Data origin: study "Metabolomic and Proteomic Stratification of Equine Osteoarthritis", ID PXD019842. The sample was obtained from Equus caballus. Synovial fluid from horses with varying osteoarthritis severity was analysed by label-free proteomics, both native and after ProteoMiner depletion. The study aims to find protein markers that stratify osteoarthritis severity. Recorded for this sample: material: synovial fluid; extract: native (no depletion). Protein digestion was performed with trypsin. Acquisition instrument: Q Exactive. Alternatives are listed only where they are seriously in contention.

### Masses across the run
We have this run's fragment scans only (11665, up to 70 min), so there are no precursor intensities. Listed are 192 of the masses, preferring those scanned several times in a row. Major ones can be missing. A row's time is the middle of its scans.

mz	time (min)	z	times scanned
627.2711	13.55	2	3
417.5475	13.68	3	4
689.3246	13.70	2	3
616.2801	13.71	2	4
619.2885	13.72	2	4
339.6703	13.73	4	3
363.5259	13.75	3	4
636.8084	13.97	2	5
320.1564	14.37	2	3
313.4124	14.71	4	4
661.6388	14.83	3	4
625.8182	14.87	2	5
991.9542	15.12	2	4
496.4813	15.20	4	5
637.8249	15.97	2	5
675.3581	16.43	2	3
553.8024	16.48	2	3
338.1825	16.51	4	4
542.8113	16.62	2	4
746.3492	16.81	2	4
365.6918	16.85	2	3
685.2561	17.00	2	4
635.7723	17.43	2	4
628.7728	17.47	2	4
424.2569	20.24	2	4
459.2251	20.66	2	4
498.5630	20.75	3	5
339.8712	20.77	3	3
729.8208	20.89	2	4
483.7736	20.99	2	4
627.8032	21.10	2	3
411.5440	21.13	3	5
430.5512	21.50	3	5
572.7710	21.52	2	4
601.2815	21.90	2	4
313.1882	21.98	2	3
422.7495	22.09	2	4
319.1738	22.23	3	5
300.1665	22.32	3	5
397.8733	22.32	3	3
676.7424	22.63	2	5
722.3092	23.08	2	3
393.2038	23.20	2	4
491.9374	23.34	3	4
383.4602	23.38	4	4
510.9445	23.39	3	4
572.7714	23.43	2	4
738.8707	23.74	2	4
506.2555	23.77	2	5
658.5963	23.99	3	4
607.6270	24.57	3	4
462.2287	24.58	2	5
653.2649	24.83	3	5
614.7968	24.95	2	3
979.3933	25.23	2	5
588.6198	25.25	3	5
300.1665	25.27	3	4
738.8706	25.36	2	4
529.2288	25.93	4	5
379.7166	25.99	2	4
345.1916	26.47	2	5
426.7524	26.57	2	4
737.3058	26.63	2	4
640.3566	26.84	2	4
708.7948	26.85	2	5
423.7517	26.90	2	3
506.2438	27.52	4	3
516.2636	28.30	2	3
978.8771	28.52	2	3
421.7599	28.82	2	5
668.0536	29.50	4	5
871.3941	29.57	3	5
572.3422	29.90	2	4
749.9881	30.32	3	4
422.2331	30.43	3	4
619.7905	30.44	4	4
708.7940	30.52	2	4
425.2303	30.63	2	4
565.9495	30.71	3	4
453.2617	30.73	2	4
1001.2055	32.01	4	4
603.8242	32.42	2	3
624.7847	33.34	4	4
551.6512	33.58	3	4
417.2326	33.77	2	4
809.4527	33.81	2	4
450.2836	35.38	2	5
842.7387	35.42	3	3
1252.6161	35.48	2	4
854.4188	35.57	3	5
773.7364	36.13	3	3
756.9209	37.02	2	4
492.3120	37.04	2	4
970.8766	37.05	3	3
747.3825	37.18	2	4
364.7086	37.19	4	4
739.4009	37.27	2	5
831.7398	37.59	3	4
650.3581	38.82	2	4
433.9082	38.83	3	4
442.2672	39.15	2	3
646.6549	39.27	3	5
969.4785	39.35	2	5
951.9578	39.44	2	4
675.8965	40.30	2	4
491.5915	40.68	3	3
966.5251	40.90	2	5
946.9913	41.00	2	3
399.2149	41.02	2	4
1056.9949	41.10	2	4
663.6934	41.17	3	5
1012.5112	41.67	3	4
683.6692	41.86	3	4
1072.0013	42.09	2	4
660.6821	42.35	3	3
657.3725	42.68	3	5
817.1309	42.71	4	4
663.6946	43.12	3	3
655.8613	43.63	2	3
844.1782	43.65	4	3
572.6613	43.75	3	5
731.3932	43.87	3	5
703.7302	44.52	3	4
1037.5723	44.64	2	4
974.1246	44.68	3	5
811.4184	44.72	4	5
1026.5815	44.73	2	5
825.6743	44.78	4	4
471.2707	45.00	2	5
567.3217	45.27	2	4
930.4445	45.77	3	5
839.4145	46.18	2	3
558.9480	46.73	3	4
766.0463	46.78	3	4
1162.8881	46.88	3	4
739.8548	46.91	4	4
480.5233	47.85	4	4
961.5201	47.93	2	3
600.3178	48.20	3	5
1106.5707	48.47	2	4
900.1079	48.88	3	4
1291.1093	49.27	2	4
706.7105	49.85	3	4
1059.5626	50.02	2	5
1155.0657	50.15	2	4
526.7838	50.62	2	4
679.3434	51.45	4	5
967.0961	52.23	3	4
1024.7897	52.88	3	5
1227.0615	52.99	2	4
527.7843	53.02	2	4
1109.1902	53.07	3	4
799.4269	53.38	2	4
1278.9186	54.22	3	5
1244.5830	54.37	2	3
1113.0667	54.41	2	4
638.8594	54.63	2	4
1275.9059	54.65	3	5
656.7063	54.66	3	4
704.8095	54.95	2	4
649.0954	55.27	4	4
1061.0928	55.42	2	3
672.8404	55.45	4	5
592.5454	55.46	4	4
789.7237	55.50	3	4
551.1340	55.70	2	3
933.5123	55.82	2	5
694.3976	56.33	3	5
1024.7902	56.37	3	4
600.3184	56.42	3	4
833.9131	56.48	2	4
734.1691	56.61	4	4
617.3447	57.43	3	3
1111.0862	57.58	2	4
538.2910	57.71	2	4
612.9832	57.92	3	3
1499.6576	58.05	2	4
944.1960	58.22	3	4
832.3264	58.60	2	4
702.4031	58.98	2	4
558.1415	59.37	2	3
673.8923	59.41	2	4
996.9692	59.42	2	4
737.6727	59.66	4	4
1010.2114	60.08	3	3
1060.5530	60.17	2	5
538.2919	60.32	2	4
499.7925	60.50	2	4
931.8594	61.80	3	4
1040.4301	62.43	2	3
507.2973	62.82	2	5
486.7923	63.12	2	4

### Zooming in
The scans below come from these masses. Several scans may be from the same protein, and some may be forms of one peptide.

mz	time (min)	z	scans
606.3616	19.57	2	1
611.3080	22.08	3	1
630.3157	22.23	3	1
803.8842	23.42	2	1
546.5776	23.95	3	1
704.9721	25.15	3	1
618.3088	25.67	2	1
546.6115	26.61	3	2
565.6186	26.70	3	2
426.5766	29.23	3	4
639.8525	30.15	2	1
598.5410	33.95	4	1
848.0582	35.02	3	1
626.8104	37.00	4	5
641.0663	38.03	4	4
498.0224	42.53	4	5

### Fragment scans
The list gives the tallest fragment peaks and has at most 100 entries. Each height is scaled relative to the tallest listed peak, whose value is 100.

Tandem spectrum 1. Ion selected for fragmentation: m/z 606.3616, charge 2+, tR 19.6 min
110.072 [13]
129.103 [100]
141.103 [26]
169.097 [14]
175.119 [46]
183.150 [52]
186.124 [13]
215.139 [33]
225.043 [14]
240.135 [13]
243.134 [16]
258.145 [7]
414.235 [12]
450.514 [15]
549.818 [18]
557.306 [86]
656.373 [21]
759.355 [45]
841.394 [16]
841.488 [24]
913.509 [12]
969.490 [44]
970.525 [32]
What each peak is: 175.12 = y1 +R; 557.31 = y5; 656.37 = y6 +V; 841.49 = y7 +K[+57.0215]; 970.53 = y8 +E; 549.82 = y9++ +K; 414.24 = internal EK[+57.0215]V
Likeliest peptide: LKEK[+57.0215]VPVGER (moderate, 70%)
Protein: Haptoglobin (LOC100067869, F6XWM5), if the peptide is right

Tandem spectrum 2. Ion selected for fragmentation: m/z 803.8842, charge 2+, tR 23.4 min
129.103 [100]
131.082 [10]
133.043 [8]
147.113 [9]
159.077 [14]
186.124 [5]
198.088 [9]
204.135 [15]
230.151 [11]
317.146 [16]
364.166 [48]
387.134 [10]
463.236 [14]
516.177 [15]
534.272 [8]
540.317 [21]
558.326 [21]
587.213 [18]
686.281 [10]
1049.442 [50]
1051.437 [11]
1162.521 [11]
What each peak is: 147.11 = y1 +K; 204.14 = y2 +G; 364.17 = y3 +C[+57.0215]; 463.24 = y4 +V; 534.27 = y5 +A; 1049.44 = y9; 1162.52 = y10 +L; 159.08 = b2 +AS; 317.15 = b4 +GT; 558.33 = b6 +KL; 129.10 = y1-H2O; 186.12 = y2-H2O; 198.09 = b3-H2O; 540.32 = b6-H2O; 131.08 = a2; 230.15 = internal TK; 387.13 = internal PEC[+57.0215]; 516.18 = internal PEC[+57.0215]E; 587.21 = internal PEC[+57.0215]EA; 686.28 = internal PEC[+57.0215]EAV; 133.04 = Imm-C(cam)
Likeliest peptide: ASGTKLPEC[+57.0215]EAVC[+57.0215]GK (very high, 99%)
Protein: Haptoglobin (LOC100067869, F6XWM5)

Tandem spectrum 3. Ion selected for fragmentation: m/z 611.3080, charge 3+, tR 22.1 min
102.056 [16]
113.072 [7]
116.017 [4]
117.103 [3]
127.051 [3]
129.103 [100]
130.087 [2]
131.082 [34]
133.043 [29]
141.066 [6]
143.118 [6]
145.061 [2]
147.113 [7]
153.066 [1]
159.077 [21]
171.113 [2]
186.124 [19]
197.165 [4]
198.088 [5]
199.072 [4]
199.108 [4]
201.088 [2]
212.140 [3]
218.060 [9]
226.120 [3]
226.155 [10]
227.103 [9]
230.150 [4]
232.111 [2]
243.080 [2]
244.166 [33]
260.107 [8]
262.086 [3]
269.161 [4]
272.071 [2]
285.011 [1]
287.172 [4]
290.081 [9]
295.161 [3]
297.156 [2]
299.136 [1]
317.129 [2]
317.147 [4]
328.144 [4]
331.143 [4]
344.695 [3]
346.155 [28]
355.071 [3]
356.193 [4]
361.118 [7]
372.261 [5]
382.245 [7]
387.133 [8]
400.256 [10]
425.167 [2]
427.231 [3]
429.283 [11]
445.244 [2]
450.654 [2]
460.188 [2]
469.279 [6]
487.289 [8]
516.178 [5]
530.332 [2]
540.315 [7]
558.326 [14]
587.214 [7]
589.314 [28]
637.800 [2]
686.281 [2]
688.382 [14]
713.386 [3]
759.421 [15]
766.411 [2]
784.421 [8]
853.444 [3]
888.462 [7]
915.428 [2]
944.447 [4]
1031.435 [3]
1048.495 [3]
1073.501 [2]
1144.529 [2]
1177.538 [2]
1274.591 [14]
Compared with scan 2, this peptide measures about 225.15 Da heavier. Recurring here: scan 2's b2, b4, b6 and y1. Moved by the same mass: that scan's y2 to 429.28 (y4 here), y3 to 589.31 (y5 here), y4 to 688.38 (y6 here), y5 to 759.42 (y7 here), y9 to 1274.59 (y11 here).
What each peak is: 147.11 = y1 +K; 244.17 = y2 +P; 372.26 = y3 +K; 429.28 = y4 +G; 589.31 = y5 +C[+57.0215]; 295.16 = y5++; 688.38 = y6 +V; 344.70 = y6++; 759.42 = y7 +A; 888.46 = y8 +E; 1048.50 = y9 +C[+57.0215]; 1177.54 = y10 +E; 1274.59 = y11 +P; 637.80 = y11++; 159.08 = b2 +AS; 317.15 = b4 +GT; 445.24 = b5 +K; 558.33 = b6 +L; 784.42 = b8 +PE; 944.45 = b9 +C[+57.0215]; 1073.50 = b10 +E; 1144.53 = b11 +A; 129.10 = y1-H2O; 130.09 = y1-NH3; 226.16 = y2-H2O; 141.07 = b2-H2O; 198.09 = b3-H2O; 299.14 = b4-H2O; 427.23 = b5-H2O; 540.32 = b6-H2O; 766.41 = b8-H2O; 131.08 = a2; 530.33 = a6; 269.16 = internal GTK-H2O; 287.17 = internal GTK; 317.13 = internal VC[+57.0215]G; 331.14 = internal AVC[+57.0215]; 346.16 = internal C[+57.0215]GK; 361.12 = internal C[+57.0215]EA; 387.13 = internal PEC[+57.0215]; 400.26 = internal GTKL; 460.19 = internal C[+57.0215]EAV; 516.18 = internal PEC[+57.0215]E; 587.21 = internal PEC[+57.0215]EA; 686.28 = internal PEC[+57.0215]EAV; 102.06 = Imm-E; 133.04 = Imm-C(cam)
Likeliest peptide: ASGTKLPEC[+57.0215]EAVC[+57.0215]GKPK (very high, 99%)
Protein: Haptoglobin (LOC100067869, F6XWM5)

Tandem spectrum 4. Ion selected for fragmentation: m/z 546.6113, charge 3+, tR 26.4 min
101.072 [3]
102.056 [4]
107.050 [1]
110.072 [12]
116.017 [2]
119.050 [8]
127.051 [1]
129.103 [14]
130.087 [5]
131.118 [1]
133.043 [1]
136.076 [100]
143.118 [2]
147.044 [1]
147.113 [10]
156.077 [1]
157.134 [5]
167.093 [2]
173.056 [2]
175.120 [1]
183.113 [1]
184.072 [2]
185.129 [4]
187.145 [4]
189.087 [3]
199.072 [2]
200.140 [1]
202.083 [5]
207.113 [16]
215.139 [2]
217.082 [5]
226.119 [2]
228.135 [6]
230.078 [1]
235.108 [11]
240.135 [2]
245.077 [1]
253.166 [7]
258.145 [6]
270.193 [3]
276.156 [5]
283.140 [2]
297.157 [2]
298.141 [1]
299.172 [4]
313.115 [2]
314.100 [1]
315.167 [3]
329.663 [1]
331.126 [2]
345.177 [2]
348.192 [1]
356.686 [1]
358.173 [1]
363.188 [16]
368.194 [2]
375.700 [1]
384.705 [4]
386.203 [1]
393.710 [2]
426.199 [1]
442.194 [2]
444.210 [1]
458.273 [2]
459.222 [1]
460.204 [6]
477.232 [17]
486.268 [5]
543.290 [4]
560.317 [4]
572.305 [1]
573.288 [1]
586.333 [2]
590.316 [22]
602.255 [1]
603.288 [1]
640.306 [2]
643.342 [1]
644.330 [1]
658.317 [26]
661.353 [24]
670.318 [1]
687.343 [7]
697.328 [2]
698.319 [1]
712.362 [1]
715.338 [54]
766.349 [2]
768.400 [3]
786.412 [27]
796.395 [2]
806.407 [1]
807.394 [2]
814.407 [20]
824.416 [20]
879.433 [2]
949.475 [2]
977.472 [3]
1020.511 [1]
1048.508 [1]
What each peak is: 147.11 = y1 +K; 276.16 = y2 +E; 363.19 = y3 +S; 477.23 = y4 +N; 590.32 = y5 +L; 661.35 = y6 +A; 824.42 = y7 +Y; 270.19 = b2 +LR; 486.27 = b4 +SE; 543.29 = b5 +G; 658.32 = b6 +D; 329.66 = b6++; 715.34 = b7 +G; 358.17 = b7++; 814.41 = b8 +V; 977.47 = b9 +Y; 1048.51 = b10 +A; 129.10 = y1-H2O; 130.09 = y1-NH3; 258.15 = y2-H2O; 345.18 = y3-H2O; 459.22 = y4-H2O; 460.20 = y4-NH3; 572.31 = y5-H2O; 573.29 = y5-NH3; 643.34 = y6-H2O; 644.33 = y6-NH3; 806.41 = y7-H2O; 807.39 = y7-NH3; 253.17 = b2-NH3; 640.31 = b6-H2O; 697.33 = b7-H2O; 796.40 = b8-H2O; 458.27 = a4; 687.34 = a7; 786.41 = a8; 949.48 = a9; 1020.51 = a10; 157.13 = internal AL-CO; 173.06 = internal GD; 184.07 = internal NS-H2O; 185.13 = internal AL; 189.09 = internal SE-CO; 199.07 = internal SE-H2O; 200.14 = internal LN-CO; 202.08 = internal NS; 207.11 = internal YA-CO; 217.08 = internal SE; 228.14 = internal LN; 230.08 = internal GDG; 235.11 = internal YA; 297.16 = internal LNS-H2O; 299.17 = internal ALN; 313.12 = internal NSE-H2O; 315.17 = internal LNS; 331.13 = internal NSE; 348.19 = internal YAL; 386.20 = internal ALNS; 444.21 = internal LNSE; 102.06 = Imm-E; 136.08 = Imm-Y
Likeliest peptide: LRSEGDGVYALNSEK (very high, 99%)
Protein: Haptoglobin (LOC100067869, F6XWM5)

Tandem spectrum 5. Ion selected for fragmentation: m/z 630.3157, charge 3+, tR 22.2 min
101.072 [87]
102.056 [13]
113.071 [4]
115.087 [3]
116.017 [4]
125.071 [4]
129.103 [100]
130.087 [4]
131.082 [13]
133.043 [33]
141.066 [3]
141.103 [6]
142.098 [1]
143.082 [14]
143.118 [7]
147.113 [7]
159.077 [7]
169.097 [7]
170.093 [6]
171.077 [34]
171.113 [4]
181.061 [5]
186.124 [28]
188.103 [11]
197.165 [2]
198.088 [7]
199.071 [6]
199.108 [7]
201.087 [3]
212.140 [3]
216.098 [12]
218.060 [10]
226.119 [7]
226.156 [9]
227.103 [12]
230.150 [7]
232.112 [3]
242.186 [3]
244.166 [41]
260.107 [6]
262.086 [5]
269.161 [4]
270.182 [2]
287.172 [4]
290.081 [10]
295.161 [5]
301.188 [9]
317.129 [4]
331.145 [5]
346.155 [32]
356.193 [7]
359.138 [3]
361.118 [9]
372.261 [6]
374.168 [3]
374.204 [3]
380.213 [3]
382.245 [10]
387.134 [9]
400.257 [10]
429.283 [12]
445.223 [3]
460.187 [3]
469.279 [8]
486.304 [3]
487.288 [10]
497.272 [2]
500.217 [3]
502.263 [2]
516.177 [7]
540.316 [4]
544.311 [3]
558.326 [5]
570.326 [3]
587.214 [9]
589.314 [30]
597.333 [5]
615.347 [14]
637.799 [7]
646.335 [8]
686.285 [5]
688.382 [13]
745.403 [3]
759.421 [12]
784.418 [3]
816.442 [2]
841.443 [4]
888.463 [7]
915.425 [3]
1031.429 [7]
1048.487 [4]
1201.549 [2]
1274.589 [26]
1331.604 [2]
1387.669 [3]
Compared with scan 3, this peptide measures about 57.02 Da heavier. Recurring here: scan 3's y5, y5++, y6, y7, y8, y9, y11 and y11++. Shifted by that mass: scan 3's b2 to 216.10, b4 to 374.17, b5 to 502.26, b6 to 615.35, b8 to 841.44.
What each peak is: 147.11 = y1 +K; 244.17 = y2 +P; 372.26 = y3 +K; 429.28 = y4 +G; 589.31 = y5 +C[+57.0215]; 295.16 = y5++; 688.38 = y6 +V; 759.42 = y7 +A; 380.21 = y7++; 888.46 = y8 +E; 1048.49 = y9 +C[+57.0215]; 1274.59 = y11 +PE; 637.80 = y11++; 1387.67 = y12 +L; 216.10 = b2 +[+57.0215]-AS; 374.17 = b4 +GT; 502.26 = b5 +K; 615.35 = b6 +L; 841.44 = b8 +PE; 1201.55 = b11 +C[+57.0215]EA; 129.10 = y1-H2O; 130.09 = y1-NH3; 226.16 = y2-H2O; 198.09 = b2-H2O; 597.33 = b6-H2O; 101.07 = a1; 188.10 = a2; 269.16 = internal GTK-H2O; 287.17 = internal GTK; 317.13 = internal VC[+57.0215]G; 331.15 = internal AVC[+57.0215]; 346.16 = internal C[+57.0215]GK; 361.12 = internal C[+57.0215]EA; 374.20 = internal SGTK; 387.13 = internal PEC[+57.0215]; 400.26 = internal GTKL; 445.22 = internal VC[+57.0215]GK; 460.19 = internal C[+57.0215]EAV; 500.22 = internal LPEC[+57.0215]; 516.18 = internal PEC[+57.0215]E; 587.21 = internal PEC[+57.0215]EA; 686.29 = internal PEC[+57.0215]EAV; 102.06 = Imm-E; 133.04 = Imm-C(cam)
Likeliest peptide: [+57.0215]-ASGTKLPEC[+57.0215]EAVC[+57.0215]GKPK (low, 55%); or ASGTK[+57.0215]LPEC[+57.0215]EAVC[+57.0215]GKPK (very low, 15%)
Localization is not certain.
Protein: Haptoglobin (LOC100067869, F6XWM5), if the peptide is right

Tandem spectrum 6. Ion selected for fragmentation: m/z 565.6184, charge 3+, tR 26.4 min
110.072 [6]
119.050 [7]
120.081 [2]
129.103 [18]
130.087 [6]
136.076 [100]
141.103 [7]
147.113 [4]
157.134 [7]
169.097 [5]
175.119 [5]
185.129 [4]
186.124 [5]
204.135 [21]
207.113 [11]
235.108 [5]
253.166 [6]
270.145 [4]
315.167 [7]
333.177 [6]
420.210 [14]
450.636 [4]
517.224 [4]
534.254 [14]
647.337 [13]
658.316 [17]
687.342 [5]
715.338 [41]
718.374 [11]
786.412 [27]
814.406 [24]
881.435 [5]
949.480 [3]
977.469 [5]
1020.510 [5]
Relative to scan 4, the neutral mass is about 57.02 Da heavier. Shared peaks include scan 4's b6, b7, b8, b9 and y1. Shifted by that mass: that scan's y2 to 333.18, y3 to 420.21, y4 to 534.25, y5 to 647.34, y6 to 718.37.
What each peak is: 147.11 = y1 +K; 333.18 = y2 +E[+57.0215]; 420.21 = y3 +S; 534.25 = y4 +N; 647.34 = y5 +L; 718.37 = y6 +A; 881.44 = y7 +Y; 658.32 = b6; 715.34 = b7 +G; 814.41 = b8 +V; 977.47 = b9 +Y; 129.10 = y1-H2O; 130.09 = y1-NH3; 315.17 = y2-H2O; 517.22 = y4-NH3; 1020.51 = y9-NH3; 253.17 = b2-NH3; 687.34 = a7; 786.41 = a8; 949.48 = a9; 157.13 = internal AL-CO; 185.13 = internal AL; 207.11 = internal YA-CO; 235.11 = internal YA; 136.08 = Imm-Y
Likeliest peptide: LRSEGDGVYALNSE[+57.0215]K (moderate, 65%); or LRSEGDGVYALNSEK[+57.0215] (very low, 5%)
Localization is not certain.
Protein: Haptoglobin (LOC100067869, F6XWM5), if the peptide is right

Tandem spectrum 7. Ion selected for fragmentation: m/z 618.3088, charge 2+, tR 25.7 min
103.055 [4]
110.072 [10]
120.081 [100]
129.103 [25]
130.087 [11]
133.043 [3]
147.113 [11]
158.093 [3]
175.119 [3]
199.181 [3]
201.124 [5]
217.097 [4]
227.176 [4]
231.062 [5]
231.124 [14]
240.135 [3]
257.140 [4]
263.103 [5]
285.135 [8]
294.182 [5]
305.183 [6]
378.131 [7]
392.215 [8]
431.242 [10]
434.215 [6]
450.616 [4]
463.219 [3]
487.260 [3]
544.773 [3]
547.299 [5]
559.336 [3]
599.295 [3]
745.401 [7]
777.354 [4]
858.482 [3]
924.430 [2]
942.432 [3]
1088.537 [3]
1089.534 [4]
What each peak is: 147.11 = y1 +K; 294.18 = y2 +F; 431.24 = y3 +H; 559.34 = y4 +K; 745.40 = y6 +GE; 858.48 = y7 +L; 487.26 = y8++ +D; 1088.54 = y9 +N[+0.9840]; 544.77 = y9++; 263.10 = b2 +FN[+0.9840]; 378.13 = b3 +D; 942.43 = b8; 129.10 = y1-H2O; 130.09 = y1-NH3; 924.43 = b8-H2O; 231.06 = internal N[+0.9840]D; 257.14 = internal HF-CO; 285.14 = internal HF; 110.07 = Imm-H; 120.08 = Imm-F; 1089.53 = y9 isotope
Likeliest peptide: FN[+0.9840]DLGEKHFK (very high, 99%)
Protein: Albumin (ALB, P35747)

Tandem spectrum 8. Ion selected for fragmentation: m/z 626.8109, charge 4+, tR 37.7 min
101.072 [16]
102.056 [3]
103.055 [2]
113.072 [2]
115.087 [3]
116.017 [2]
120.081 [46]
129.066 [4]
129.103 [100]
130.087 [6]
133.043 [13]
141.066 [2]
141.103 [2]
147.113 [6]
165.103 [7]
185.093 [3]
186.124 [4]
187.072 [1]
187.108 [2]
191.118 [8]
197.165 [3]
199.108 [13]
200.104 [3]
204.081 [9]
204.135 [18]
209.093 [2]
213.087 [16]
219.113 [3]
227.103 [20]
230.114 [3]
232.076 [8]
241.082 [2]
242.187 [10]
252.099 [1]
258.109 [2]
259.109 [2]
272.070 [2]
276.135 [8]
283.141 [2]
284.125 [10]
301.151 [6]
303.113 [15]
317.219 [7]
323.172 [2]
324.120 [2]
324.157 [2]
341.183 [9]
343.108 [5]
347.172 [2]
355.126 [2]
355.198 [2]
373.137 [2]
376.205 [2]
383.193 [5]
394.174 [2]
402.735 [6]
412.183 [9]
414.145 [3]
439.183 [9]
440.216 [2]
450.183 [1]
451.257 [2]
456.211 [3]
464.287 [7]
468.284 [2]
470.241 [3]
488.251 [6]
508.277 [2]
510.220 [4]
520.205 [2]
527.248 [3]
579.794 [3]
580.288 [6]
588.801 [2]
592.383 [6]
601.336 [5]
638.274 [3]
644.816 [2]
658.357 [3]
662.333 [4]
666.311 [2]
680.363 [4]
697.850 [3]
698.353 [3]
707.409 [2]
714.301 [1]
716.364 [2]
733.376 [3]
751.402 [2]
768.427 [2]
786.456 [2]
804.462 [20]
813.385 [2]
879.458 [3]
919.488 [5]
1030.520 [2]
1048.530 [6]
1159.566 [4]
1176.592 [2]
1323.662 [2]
What each peak is: 147.11 = y1 +K; 204.14 = y2 +G; 317.22 = y3 +L; 464.29 = y4 +F; 592.38 = y5 +K; 707.41 = y6 +D; 804.46 = y7 +P; 402.74 = y7++; 919.49 = y8 +D; 1048.53 = y9 +E; 1176.59 = y10 +Q; 588.80 = y10++; 1323.66 = y11 +F; 662.33 = y11++; 697.85 = y12++ +A; 733.38 = y13++ +A; 813.39 = y14++ +C[+57.0215]; 242.19 = b2 +LK; 468.28 = b4 +PE; 680.36 = b6 +PD; 751.40 = b7 +A; 376.21 = b7++; 879.46 = b8 +Q; 129.10 = y1-H2O; 130.09 = y1-NH3; 186.12 = y2-H2O; 187.11 = y2-NH3; 786.46 = y7-H2O; 1030.52 = y9-H2O; 1159.57 = y10-NH3; 579.79 = y10-H2O++; 580.29 = y10-NH3++; 451.26 = b4-NH3; 284.13 = internal PDA; 303.11 = internal C[+57.0215]AA; 324.16 = internal PEP; 341.18 = internal PDK; 347.17 = internal AFQ; 355.13 = internal QED-H2O; 355.20 = internal KPE; 373.14 = internal QED; 412.18 = internal PDAQ; 439.18 = internal PEPD; 450.18 = internal C[+57.0215]AAF; 456.21 = internal DPDK; 488.25 = internal PDKF; 510.22 = internal PEPDA; 520.21 = internal FQED; 601.34 = internal PDKFL; 658.36 = internal PDKFLG; 101.07 = Imm-Q; 102.06 = Imm-E; 120.08 = Imm-F; 133.04 = Imm-C(cam); 698.35 = y12++ isotope
Likeliest peptide: LKPEPDAQC[+57.0215]AAFQEDPDKFLGK (very high, 99%)
Protein: Albumin (ALB, P35747)

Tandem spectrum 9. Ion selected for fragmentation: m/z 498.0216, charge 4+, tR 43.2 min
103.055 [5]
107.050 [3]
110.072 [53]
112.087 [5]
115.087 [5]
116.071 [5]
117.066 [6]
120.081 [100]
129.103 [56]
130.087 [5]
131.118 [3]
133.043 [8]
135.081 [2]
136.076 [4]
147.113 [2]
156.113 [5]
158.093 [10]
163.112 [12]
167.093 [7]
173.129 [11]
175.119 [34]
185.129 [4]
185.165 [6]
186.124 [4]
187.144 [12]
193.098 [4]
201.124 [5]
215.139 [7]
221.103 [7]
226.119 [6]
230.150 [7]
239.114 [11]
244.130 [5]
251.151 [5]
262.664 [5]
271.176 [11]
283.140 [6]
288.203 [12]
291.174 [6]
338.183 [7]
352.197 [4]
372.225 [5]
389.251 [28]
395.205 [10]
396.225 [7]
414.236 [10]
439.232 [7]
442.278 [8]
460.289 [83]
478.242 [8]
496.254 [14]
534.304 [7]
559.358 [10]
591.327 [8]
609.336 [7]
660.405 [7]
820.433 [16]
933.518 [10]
What each peak is: 175.12 = y1 +R; 288.20 = y2 +L; 389.25 = y3 +T; 460.29 = y4 +A; 559.36 = y5 +V; 660.41 = y6 +T; 820.43 = y7 +C[+57.0215]; 933.52 = y8 +L; 395.21 = b3 +[+57.0215]-SLH; 496.25 = b4 +T; 609.34 = b5 +L; 158.09 = y1-NH3; 271.18 = y2-NH3; 372.23 = y3-NH3; 186.12 = y3-H2O++; 442.28 = y4-H2O; 478.24 = b4-H2O; 591.33 = b5-H2O; 117.07 = a1; 230.15 = a2; 173.13 = internal TV-CO; 187.14 = internal TL-CO; 201.12 = internal TV; 215.14 = internal TL; 221.10 = internal HT-H2O; 239.11 = internal HT; 244.13 = internal DK; 251.15 = internal LH; 352.20 = internal LHT; 414.24 = internal GDKL; 110.07 = Imm-H; 112.09 = Imm-R-NH3; 120.08 = Imm-F; 133.04 = Imm-C(cam)
Likeliest peptide: [+57.0215]-SLHTLFGDKLC[+57.0215]TVATLR (low, 55%); or SLH[+57.0215]TLFGDKLC[+57.0215]TVATLR (very low, 20%)
Localization is not certain.
Protein: Albumin (ALB, P35747), if the peptide is right

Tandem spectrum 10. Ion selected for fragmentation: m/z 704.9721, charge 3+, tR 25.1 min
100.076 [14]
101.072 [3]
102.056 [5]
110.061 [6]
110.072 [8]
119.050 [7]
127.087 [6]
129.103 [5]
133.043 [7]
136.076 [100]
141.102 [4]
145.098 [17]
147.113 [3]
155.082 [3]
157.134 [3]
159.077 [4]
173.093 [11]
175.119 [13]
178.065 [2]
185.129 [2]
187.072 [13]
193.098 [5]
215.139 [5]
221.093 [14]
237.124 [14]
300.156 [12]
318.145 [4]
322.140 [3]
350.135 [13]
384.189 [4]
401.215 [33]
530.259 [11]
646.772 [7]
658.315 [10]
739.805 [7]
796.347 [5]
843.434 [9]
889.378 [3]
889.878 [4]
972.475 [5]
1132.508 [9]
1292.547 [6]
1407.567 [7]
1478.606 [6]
What each peak is: 175.12 = y1 +R; 401.22 = y3 +PE; 530.26 = y4 +E; 658.32 = y5 +Q; 843.43 = y6 +K[+57.0215]; 972.48 = y7 +E; 1132.51 = y8 +C[+57.0215]; 1292.55 = y9 +C[+57.0215]; 646.77 = y9++; 1407.57 = y10 +D; 1478.61 = y11 +A; 739.81 = y11++; 796.35 = y12++ +L; 889.38 = y14++ +GE; 173.09 = b2 +AT; 384.19 = y3-NH3; 155.08 = b2-H2O; 318.15 = b3-H2O; 145.10 = a2; 157.13 = internal LA-CO; 159.08 = internal GE-CO; 185.13 = internal LA; 187.07 = internal GE; 193.10 = internal YG-CO; 221.09 = internal YG; 300.16 = internal GEL; 322.14 = internal TYG; 350.14 = internal YGE; 101.07 = Imm-Q; 102.06 = Imm-E; 133.04 = Imm-C(cam); 136.08 = Imm-Y; 889.88 = y14++ isotope
Likeliest peptide: ATYGELADC[+57.0215]C[+57.0215]EK[+57.0215]QEPER (high, 90%)
Protein: Albumin (ALB, P35747)

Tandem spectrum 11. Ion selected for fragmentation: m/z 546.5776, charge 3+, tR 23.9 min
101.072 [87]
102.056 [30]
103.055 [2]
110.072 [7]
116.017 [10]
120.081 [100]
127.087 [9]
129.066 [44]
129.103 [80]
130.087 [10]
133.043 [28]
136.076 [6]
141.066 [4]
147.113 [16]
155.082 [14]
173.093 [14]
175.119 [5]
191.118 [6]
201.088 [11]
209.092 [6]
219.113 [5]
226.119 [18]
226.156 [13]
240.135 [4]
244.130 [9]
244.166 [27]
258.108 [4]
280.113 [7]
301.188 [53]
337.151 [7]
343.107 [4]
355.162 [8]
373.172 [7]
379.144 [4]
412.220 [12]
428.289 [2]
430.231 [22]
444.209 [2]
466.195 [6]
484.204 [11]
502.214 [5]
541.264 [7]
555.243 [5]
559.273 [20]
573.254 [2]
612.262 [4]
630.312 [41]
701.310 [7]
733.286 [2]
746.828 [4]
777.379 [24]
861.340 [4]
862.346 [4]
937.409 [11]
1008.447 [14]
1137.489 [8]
What each peak is: 147.11 = y1 +K; 244.17 = y2 +P; 301.19 = y3 +G; 430.23 = y4 +E; 559.27 = y5 +E; 630.31 = y6 +A; 777.38 = y7 +F; 937.41 = y8 +C[+57.0215]; 1008.45 = y9 +A; 1137.49 = y10 +E; 129.07 = b2 +GA; 258.11 = b3 +E; 701.31 = b7; 861.34 = b8 +C[+57.0215]; 129.10 = y1-H2O; 130.09 = y1-NH3; 226.16 = y2-H2O; 412.22 = y4-H2O; 541.26 = y5-H2O; 484.20 = b5-NH3; 612.26 = b6-H2O; 101.07 = a2; 127.09 = internal GP-CO; 155.08 = internal GP; 173.09 = internal AE-CO; 191.12 = internal FA-CO; 201.09 = internal AE; 219.11 = internal FA; 244.13 = internal DK; 355.16 = internal EDK-H2O; 373.17 = internal EDK; 379.14 = internal AC[+57.0215]F; 444.21 = internal AEDK; 502.21 = internal EDKE; 102.06 = Imm-E; 120.08 = Imm-F; 133.04 = Imm-C(cam); 862.35 = b8 isotope
Likeliest peptide: GAEDKEAC[+57.0215]FAEEGPK (very high, 99%)
Protein: a variant or close relative of Albumin (ALB, P35747)

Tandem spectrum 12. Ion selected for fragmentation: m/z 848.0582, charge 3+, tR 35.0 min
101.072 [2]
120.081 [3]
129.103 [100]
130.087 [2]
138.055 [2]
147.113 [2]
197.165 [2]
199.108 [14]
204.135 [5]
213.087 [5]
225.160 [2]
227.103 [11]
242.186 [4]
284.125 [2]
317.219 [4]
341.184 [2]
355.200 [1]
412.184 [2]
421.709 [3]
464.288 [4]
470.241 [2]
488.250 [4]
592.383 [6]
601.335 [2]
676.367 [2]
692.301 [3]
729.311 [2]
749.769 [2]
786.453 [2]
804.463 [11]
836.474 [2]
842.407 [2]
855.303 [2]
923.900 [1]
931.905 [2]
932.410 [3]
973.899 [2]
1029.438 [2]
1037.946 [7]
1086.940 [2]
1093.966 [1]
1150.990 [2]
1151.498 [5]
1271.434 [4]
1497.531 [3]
What each peak is: 147.11 = y1 +K; 204.14 = y2 +G; 317.22 = y3 +L; 464.29 = y4 +F; 592.38 = y5 +K; 842.41 = y7 +PD[+37.9469]; 421.71 = y7++; 931.91 = y16++; 1037.95 = y18++ +PD; 1150.99 = y20++ +PE; 242.19 = b2 +LK; 129.10 = y1-H2O; 130.09 = y1-NH3; 1029.44 = y18-NH3++; 1093.97 = y19-NH3++; 225.16 = b2-NH3; 284.13 = internal PDA; 355.20 = internal KPE; 412.18 = internal PDAQ; 101.07 = Imm-Q; 120.08 = Imm-F; 932.41 = y16++ isotope; 1151.50 = y20++ isotope
Likeliest peptide: LKPEPDAQC[+57.0215]AAFQEDPDKFLGK, carrying a calcium ion in place of two protons (+37.947 Da) at an undetermined site (low, 40%)
Protein: Albumin (ALB, P35747), if the peptide is right

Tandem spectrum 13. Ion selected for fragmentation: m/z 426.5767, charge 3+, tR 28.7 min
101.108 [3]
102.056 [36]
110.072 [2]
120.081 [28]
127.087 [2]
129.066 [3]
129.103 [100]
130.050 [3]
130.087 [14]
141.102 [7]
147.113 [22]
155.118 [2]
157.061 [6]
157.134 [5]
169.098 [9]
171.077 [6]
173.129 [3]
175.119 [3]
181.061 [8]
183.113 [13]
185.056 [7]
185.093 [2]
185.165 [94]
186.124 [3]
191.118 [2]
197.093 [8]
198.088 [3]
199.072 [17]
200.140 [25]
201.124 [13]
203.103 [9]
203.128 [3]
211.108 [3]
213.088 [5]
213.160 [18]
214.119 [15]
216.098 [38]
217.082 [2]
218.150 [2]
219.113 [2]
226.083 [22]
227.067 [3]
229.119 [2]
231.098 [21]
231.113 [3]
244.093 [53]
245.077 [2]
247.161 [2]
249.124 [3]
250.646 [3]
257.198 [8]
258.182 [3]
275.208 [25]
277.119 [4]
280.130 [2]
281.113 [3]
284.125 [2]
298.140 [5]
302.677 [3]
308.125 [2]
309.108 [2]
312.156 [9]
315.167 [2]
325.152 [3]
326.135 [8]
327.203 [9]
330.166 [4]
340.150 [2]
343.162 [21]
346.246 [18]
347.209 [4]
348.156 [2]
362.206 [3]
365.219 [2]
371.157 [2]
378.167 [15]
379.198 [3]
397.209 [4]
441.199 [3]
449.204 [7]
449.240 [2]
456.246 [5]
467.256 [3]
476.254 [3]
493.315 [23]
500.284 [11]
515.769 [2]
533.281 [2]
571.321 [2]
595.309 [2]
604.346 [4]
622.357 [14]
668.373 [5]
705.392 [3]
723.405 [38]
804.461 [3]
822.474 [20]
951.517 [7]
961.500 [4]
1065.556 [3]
What each peak is: 147.11 = y1 +K; 275.21 = y2 +K; 346.25 = y3 +A; 493.32 = y4 +F; 247.16 = y4++; 622.36 = y5 +E; 723.41 = y6 +T; 362.21 = y6++; 822.47 = y7 +V; 951.52 = y8 +E; 1065.56 = y9 +N; 533.28 = y9++; 213.16 = b2 +LV; 327.20 = b3 +N; 456.25 = b4 +E; 129.10 = y1-H2O; 130.09 = y1-NH3; 257.20 = y2-H2O; 258.18 = y2-NH3; 604.35 = y5-H2O; 302.68 = y5-H2O++; 705.39 = y6-H2O; 804.46 = y7-H2O; 467.26 = y8-H2O++; 185.17 = a2; 312.16 = internal EVT-H2O; 325.15 = internal VNE-H2O; 330.17 = internal EVT; 343.16 = internal VNE; 347.21 = internal FAK; 348.16 = internal EFA; 378.17 = internal TEF; 449.20 = internal TEFA; 476.25 = internal EFAK; 101.11 = Imm-K; 102.06 = Imm-E; 120.08 = Imm-F
Likeliest peptide: LVNEVTEFAKK (very high, 99%)
Protein: Albumin (ALB, P35747)

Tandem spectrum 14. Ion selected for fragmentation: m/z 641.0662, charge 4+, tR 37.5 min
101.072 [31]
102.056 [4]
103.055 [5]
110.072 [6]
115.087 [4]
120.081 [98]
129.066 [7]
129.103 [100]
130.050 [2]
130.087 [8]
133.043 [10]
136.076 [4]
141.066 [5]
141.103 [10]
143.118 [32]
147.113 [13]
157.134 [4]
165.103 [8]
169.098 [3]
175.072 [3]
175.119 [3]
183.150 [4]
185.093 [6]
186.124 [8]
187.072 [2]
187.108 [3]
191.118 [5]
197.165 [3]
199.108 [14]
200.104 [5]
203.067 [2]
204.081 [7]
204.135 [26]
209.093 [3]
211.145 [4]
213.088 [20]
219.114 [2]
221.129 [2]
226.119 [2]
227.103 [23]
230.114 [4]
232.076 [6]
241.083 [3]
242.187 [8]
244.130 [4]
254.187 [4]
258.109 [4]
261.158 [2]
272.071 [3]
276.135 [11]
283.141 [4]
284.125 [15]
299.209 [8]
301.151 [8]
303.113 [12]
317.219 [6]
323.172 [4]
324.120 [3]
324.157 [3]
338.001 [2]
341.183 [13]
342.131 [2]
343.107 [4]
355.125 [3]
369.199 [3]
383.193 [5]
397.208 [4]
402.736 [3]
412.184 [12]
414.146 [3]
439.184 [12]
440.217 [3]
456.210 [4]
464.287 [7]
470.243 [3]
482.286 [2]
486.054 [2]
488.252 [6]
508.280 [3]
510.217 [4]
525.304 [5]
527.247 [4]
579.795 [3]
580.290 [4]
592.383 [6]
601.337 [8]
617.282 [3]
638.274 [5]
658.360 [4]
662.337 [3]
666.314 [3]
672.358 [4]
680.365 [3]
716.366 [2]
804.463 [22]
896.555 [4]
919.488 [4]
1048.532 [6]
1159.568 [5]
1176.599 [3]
What each peak is: 147.11 = y1 +K; 204.14 = y2 +G; 317.22 = y3 +L; 464.29 = y4 +F; 592.38 = y5 +K; 804.46 = y7 +PD; 402.74 = y7++; 919.49 = y8 +D; 1048.53 = y9 +E; 1176.60 = y10 +Q; 662.34 = y11++ +F; 299.21 = b2 +[+57.0215]-LK; 525.30 = b4 +PE; 369.20 = b6++ +PD; 129.10 = y1-H2O; 130.09 = y1-NH3; 186.12 = y2-H2O; 187.11 = y2-NH3; 1159.57 = y10-NH3; 579.80 = y10-H2O++; 580.29 = y10-NH3++; 141.10 = b2-H2O++; 508.28 = b4-NH3; 143.12 = a1; 284.13 = internal PDA; 303.11 = internal C[+57.0215]AA; 324.12 = internal EPD-H2O; 324.16 = internal PEP; 341.18 = internal PDK; 342.13 = internal EPD; 412.18 = internal PDAQ; 439.18 = internal PEPD; 456.21 = internal DPDK; 488.25 = internal PDKF; 510.22 = internal PEPDA; 601.34 = internal PDKFL; 658.36 = internal PDKFLG; 101.07 = Imm-Q; 102.06 = Imm-E; 120.08 = Imm-F; 133.04 = Imm-C(cam)
Likeliest peptide: [+57.0215]-LKPEPDAQC[+57.0215]AAFQEDPDKFLGK (low, 50%); or LK[+57.0215]PEPDAQC[+57.0215]AAFQEDPDKFLGK (very low, 10%); or LKPE[+57.0215]PDAQC[+57.0215]AAFQEDPDKFLGK (very low, 10%)
Localization is not certain.
Protein: Albumin (ALB, P35747), if the peptide is right

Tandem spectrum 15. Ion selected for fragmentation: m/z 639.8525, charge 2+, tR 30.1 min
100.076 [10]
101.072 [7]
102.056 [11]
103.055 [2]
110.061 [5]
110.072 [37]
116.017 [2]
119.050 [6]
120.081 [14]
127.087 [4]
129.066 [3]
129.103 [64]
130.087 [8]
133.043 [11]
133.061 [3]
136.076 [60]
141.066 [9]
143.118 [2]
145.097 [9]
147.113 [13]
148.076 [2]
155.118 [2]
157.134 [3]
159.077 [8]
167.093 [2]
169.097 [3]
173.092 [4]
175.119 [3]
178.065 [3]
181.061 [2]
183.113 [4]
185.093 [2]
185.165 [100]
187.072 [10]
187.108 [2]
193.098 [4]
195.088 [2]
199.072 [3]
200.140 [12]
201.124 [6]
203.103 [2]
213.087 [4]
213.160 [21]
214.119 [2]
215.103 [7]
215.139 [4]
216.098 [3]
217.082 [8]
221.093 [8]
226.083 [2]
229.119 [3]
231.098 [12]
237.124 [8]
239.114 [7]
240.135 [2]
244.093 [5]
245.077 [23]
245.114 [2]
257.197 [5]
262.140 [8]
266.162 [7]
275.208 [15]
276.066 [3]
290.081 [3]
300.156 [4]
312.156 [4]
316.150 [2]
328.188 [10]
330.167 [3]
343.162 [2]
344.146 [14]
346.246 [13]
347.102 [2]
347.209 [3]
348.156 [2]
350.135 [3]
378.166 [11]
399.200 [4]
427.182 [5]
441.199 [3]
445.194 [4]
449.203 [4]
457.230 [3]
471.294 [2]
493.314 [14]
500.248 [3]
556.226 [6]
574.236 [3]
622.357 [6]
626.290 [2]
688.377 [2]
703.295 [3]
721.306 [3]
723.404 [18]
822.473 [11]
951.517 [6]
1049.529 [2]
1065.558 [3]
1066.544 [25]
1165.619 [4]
Compared with scan 13, the neutral mass is about 0.98 Da heavier. The peaks in common include scan 13's y1, y2, y3, y4, y5, y6, y7 and y8. Moved by the same mass: scan 13's b3 to 328.19, b4 to 457.23, y9 to 1066.54.
What each peak is: 147.11 = y1 +K; 275.21 = y2 +K; 346.25 = y3 +A; 493.31 = y4 +F; 622.36 = y5 +E; 723.40 = y6 +T; 822.47 = y7 +V; 951.52 = y8 +E; 1066.54 = y9 +N[+0.9840]; 1165.62 = y10 +V; 213.16 = b2 +LV; 328.19 = b3 +N[+0.9840]; 457.23 = b4 +E; 129.10 = y1-H2O; 130.09 = y1-NH3; 257.20 = y2-H2O; 185.17 = a2; 312.16 = internal EVT-H2O; 330.17 = internal EVT; 344.15 = internal VN[+0.9840]E; 347.21 = internal FAK; 348.16 = internal EFA; 378.17 = internal TEF; 445.19 = internal N[+0.9840]EVT; 449.20 = internal TEFA; 102.06 = Imm-E; 120.08 = Imm-F
Likeliest peptide: LVN[+0.9840]EVTEFAKK (very high, 99%)
Protein: Albumin (ALB, P35747)

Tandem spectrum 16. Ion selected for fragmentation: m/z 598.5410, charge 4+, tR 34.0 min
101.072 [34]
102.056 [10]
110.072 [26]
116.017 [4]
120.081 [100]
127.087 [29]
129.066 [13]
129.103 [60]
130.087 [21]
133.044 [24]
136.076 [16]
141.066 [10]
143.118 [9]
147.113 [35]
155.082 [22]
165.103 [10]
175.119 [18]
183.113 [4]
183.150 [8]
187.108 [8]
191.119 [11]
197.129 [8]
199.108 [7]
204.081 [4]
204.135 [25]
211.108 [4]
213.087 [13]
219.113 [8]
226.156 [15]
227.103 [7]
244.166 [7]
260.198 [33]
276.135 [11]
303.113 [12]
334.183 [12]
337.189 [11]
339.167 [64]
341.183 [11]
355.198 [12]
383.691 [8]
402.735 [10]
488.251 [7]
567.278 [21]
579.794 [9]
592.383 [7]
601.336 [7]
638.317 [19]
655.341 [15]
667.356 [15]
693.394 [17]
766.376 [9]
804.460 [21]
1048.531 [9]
Relative to scan 8, this peptide measures about 113.08 Da lighter. Recurring here: scan 8's y1, y2, y5, y7, y7++ and y9. Moved by the same mass: scan 8's b4 to 355.20 (b3 here), b6 to 567.28 (b5 here), b7 to 638.32 (b6 here), b8 to 766.38 (b7 here).
What each peak is: 147.11 = y1 +K; 204.14 = y2 +G; 592.38 = y5 +KFL; 804.46 = y7 +PD; 402.74 = y7++; 1048.53 = y9 +ED; 226.16 = b2 +KP; 355.20 = b3 +E; 567.28 = b5 +PD; 638.32 = b6 +A; 766.38 = b7 +Q; 383.69 = b7++; 129.10 = y1-H2O; 130.09 = y1-NH3; 187.11 = y2-NH3; 579.79 = y10-H2O++; 337.19 = b3-H2O; 303.11 = internal C[+57.0215]AA; 341.18 = internal PDK; 488.25 = internal PDKF; 601.34 = internal PDKFL; 101.07 = Imm-Q; 102.06 = Imm-E; 120.08 = Imm-F; 133.04 = Imm-C(cam)
Likeliest peptide: KPEPDAQC[+57.0215]AAFQEDPDKFLGK (very high, 99%)
Protein: Albumin (ALB, P35747)

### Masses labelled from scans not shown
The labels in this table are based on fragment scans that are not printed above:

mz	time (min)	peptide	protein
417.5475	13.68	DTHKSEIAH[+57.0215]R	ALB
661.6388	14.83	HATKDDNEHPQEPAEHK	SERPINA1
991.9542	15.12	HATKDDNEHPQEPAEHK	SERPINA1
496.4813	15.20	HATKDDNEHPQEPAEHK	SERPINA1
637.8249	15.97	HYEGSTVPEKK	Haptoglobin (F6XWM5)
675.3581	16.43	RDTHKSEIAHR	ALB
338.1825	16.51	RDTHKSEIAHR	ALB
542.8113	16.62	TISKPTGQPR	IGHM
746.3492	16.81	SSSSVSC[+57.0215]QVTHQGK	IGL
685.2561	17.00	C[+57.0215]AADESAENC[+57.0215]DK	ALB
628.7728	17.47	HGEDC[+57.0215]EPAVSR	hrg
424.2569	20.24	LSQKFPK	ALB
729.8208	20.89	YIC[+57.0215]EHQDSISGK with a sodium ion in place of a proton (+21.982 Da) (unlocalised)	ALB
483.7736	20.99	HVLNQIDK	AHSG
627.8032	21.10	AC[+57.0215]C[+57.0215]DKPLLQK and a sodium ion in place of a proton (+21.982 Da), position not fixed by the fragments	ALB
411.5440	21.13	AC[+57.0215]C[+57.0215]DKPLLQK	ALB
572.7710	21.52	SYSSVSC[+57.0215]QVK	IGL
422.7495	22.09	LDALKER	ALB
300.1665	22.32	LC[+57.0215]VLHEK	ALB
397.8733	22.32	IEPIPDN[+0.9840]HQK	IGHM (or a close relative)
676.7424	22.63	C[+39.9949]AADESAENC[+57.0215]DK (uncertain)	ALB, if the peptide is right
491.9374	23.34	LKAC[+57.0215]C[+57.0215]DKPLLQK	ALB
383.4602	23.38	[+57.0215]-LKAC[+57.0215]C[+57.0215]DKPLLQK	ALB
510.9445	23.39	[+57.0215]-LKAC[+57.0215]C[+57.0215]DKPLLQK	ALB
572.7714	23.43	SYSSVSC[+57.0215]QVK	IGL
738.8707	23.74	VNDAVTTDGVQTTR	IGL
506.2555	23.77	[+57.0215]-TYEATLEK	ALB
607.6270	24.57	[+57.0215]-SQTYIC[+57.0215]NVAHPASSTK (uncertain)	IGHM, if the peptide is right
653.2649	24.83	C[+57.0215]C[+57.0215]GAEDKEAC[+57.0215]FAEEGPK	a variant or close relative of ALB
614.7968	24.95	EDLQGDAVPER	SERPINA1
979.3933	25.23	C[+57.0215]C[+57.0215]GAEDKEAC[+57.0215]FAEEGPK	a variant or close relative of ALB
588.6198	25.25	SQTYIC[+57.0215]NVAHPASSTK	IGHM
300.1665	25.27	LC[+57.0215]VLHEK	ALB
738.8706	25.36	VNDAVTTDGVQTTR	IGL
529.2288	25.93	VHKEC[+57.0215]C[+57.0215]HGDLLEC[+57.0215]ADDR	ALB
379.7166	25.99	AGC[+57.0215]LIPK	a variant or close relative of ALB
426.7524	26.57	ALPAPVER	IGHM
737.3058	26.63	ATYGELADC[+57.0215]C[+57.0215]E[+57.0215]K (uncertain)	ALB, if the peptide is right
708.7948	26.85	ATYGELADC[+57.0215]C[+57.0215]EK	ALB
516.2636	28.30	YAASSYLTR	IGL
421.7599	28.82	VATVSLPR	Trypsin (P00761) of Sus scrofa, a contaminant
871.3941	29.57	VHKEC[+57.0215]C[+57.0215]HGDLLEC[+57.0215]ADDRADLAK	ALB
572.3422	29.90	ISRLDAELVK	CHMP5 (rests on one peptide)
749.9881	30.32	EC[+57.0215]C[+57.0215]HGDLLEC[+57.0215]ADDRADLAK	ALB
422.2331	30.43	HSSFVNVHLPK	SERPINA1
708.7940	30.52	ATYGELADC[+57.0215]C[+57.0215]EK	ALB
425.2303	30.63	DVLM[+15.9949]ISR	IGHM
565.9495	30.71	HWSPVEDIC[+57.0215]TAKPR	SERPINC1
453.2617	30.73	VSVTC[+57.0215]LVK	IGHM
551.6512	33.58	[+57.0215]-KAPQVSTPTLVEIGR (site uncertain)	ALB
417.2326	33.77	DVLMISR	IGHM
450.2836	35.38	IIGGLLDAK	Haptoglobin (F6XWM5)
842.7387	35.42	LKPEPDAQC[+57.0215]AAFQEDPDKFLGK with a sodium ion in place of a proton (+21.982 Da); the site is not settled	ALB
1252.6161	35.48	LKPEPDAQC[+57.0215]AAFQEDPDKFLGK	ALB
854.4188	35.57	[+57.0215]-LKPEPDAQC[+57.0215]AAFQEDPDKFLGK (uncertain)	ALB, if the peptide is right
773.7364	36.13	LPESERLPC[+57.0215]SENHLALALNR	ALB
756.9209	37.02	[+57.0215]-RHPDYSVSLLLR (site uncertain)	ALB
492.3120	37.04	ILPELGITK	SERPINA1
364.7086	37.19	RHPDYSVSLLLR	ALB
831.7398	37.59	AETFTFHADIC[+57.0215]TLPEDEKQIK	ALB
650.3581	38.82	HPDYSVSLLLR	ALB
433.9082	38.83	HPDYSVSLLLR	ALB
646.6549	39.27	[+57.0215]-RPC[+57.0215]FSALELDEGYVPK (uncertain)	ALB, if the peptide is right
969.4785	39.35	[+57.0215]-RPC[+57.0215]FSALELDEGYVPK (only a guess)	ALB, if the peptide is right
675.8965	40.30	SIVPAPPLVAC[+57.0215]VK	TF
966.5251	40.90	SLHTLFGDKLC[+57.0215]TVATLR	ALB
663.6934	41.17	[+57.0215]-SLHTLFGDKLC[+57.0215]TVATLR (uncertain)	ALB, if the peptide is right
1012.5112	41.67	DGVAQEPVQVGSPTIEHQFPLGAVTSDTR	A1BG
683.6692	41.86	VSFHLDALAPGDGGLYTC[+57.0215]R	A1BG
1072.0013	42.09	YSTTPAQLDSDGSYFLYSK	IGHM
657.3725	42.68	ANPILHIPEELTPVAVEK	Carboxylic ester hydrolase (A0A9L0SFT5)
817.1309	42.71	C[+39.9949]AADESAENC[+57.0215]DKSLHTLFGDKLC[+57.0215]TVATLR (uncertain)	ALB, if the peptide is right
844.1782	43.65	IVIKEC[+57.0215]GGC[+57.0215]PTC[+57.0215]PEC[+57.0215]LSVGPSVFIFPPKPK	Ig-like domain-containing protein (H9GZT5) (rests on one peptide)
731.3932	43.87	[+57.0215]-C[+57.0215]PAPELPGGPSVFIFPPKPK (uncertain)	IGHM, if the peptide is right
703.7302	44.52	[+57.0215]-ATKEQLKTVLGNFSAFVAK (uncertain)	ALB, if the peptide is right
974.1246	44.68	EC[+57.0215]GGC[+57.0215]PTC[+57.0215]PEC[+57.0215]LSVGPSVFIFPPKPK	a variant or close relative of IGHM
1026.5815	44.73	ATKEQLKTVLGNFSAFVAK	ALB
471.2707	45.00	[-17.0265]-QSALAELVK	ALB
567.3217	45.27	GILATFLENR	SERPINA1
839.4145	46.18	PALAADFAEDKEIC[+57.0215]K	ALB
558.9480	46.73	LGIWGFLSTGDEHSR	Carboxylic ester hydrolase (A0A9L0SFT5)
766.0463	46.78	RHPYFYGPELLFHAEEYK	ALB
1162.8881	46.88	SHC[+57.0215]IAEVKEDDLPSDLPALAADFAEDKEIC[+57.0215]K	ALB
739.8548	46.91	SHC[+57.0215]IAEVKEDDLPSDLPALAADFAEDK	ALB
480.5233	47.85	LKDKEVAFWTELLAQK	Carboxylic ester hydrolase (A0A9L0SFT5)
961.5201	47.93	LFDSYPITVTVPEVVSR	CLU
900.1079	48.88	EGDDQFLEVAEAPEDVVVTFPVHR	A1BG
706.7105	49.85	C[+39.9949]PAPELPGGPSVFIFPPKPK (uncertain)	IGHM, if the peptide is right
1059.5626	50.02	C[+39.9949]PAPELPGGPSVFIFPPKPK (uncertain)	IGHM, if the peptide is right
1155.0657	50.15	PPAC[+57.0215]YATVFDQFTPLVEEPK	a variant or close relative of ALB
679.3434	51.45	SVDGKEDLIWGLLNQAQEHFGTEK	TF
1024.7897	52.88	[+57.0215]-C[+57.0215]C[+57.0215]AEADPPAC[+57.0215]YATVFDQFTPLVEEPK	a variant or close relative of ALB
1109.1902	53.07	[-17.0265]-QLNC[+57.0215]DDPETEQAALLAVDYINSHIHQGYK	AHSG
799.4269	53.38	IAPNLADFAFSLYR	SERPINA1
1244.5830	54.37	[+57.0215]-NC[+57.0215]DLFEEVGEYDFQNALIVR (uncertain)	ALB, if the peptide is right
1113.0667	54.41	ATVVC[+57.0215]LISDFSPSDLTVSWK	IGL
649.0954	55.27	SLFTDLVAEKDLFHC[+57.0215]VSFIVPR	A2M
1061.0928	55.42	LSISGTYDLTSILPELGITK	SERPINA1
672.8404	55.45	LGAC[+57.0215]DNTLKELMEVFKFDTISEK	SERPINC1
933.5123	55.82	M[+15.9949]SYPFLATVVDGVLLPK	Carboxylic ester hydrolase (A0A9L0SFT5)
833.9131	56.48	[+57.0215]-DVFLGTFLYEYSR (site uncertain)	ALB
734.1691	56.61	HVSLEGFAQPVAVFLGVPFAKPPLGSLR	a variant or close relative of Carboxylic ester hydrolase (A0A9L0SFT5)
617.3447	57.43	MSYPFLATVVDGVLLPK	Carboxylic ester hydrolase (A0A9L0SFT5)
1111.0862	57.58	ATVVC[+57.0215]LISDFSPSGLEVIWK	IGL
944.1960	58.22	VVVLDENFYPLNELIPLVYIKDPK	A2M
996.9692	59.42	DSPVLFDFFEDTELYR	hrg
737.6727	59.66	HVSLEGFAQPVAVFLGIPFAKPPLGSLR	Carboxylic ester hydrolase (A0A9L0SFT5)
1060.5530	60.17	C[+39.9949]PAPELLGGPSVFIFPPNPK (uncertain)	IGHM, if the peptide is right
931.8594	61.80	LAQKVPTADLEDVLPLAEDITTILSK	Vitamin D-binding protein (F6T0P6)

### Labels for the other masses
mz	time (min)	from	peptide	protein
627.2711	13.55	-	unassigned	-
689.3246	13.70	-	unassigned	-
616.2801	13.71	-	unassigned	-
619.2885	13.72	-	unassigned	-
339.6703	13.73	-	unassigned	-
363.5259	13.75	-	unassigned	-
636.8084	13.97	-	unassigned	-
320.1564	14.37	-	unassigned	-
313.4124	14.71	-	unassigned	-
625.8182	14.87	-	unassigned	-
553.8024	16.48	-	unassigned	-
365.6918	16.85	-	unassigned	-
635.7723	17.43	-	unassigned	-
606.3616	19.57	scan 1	LKEK[+57.0215]VPVGER (uncertain)	Haptoglobin (F6XWM5), if the peptide is right
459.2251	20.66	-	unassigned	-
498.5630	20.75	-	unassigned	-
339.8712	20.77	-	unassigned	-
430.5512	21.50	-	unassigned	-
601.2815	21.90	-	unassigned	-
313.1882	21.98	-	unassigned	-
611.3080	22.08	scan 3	ASGTKLPEC[+57.0215]EAVC[+57.0215]GKPK	Haptoglobin (F6XWM5)
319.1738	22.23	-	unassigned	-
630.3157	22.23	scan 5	[+57.0215]-ASGTKLPEC[+57.0215]EAVC[+57.0215]GKPK (uncertain)	Haptoglobin (F6XWM5), if the peptide is right
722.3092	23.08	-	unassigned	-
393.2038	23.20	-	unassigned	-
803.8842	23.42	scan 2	ASGTKLPEC[+57.0215]EAVC[+57.0215]GK	Haptoglobin (F6XWM5)
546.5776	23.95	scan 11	GAEDKEAC[+57.0215]FAEEGPK	a variant or close relative of ALB
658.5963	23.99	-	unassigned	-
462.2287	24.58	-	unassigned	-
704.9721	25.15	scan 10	ATYGELADC[+57.0215]C[+57.0215]EK[+57.0215]QEPER	ALB
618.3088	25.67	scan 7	FN[+0.9840]DLGEKHFK	ALB
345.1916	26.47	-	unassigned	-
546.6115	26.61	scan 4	LRSEGDGVYALNSEK	Haptoglobin (F6XWM5)
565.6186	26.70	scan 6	LRSEGDGVYALNSE[+57.0215]K (uncertain)	Haptoglobin (F6XWM5), if the peptide is right
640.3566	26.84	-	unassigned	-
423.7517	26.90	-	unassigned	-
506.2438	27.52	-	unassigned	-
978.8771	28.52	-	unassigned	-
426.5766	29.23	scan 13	LVNEVTEFAKK	ALB
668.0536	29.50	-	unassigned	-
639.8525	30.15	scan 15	LVN[+0.9840]EVTEFAKK	ALB
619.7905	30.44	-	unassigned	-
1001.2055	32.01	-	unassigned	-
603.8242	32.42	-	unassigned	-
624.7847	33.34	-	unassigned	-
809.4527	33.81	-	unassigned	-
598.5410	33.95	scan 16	KPEPDAQC[+57.0215]AAFQEDPDKFLGK	ALB
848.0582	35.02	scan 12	LKPEPDAQC[+57.0215]AAFQEDPDKFLGK, carrying a calcium ion in place of two protons (+37.947 Da) at an undetermined site (only a guess)	ALB, if the peptide is right
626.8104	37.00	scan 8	LKPEPDAQC[+57.0215]AAFQEDPDKFLGK	ALB
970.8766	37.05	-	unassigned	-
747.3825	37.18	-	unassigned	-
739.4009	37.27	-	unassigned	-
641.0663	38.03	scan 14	[+57.0215]-LKPEPDAQC[+57.0215]AAFQEDPDKFLGK (only a guess)	ALB, if the peptide is right
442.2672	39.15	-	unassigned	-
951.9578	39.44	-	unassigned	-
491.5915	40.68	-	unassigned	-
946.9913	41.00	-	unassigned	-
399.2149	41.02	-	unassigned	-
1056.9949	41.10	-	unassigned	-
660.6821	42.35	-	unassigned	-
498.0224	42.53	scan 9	[+57.0215]-SLHTLFGDKLC[+57.0215]TVATLR (uncertain)	ALB, if the peptide is right
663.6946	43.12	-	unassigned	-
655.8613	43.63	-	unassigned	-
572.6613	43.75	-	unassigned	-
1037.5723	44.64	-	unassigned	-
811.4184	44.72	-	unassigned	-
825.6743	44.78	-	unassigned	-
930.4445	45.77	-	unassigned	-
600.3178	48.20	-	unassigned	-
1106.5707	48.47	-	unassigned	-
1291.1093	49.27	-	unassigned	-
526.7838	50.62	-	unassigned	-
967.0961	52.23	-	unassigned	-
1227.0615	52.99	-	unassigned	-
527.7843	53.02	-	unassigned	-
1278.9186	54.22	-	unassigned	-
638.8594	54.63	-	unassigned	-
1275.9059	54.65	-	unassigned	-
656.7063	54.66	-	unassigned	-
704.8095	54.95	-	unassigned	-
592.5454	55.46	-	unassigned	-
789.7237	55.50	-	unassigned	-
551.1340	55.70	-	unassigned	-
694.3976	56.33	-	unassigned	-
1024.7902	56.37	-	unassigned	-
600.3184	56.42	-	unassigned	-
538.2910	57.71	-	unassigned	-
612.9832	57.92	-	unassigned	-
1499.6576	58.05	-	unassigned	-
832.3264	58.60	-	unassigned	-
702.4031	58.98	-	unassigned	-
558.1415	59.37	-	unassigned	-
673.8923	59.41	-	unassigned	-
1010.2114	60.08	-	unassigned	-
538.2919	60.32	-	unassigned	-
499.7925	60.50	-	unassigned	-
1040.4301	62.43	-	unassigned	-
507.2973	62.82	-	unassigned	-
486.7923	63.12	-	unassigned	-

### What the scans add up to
- Scans 2, 3 and 4: 3 peptides of Haptoglobin (LOC100067869, F6XWM5). These scans cover residues 77-91 and 97-113 of its 366 residues. Scans 1, 5 and 6 may belong here too.
- Scans 7, 8, 10, 11, 13, 15 and 16: 6 peptides of Albumin (ALB, P35747) or of its close relatives. Scans 9, 12 and 14 may belong here too.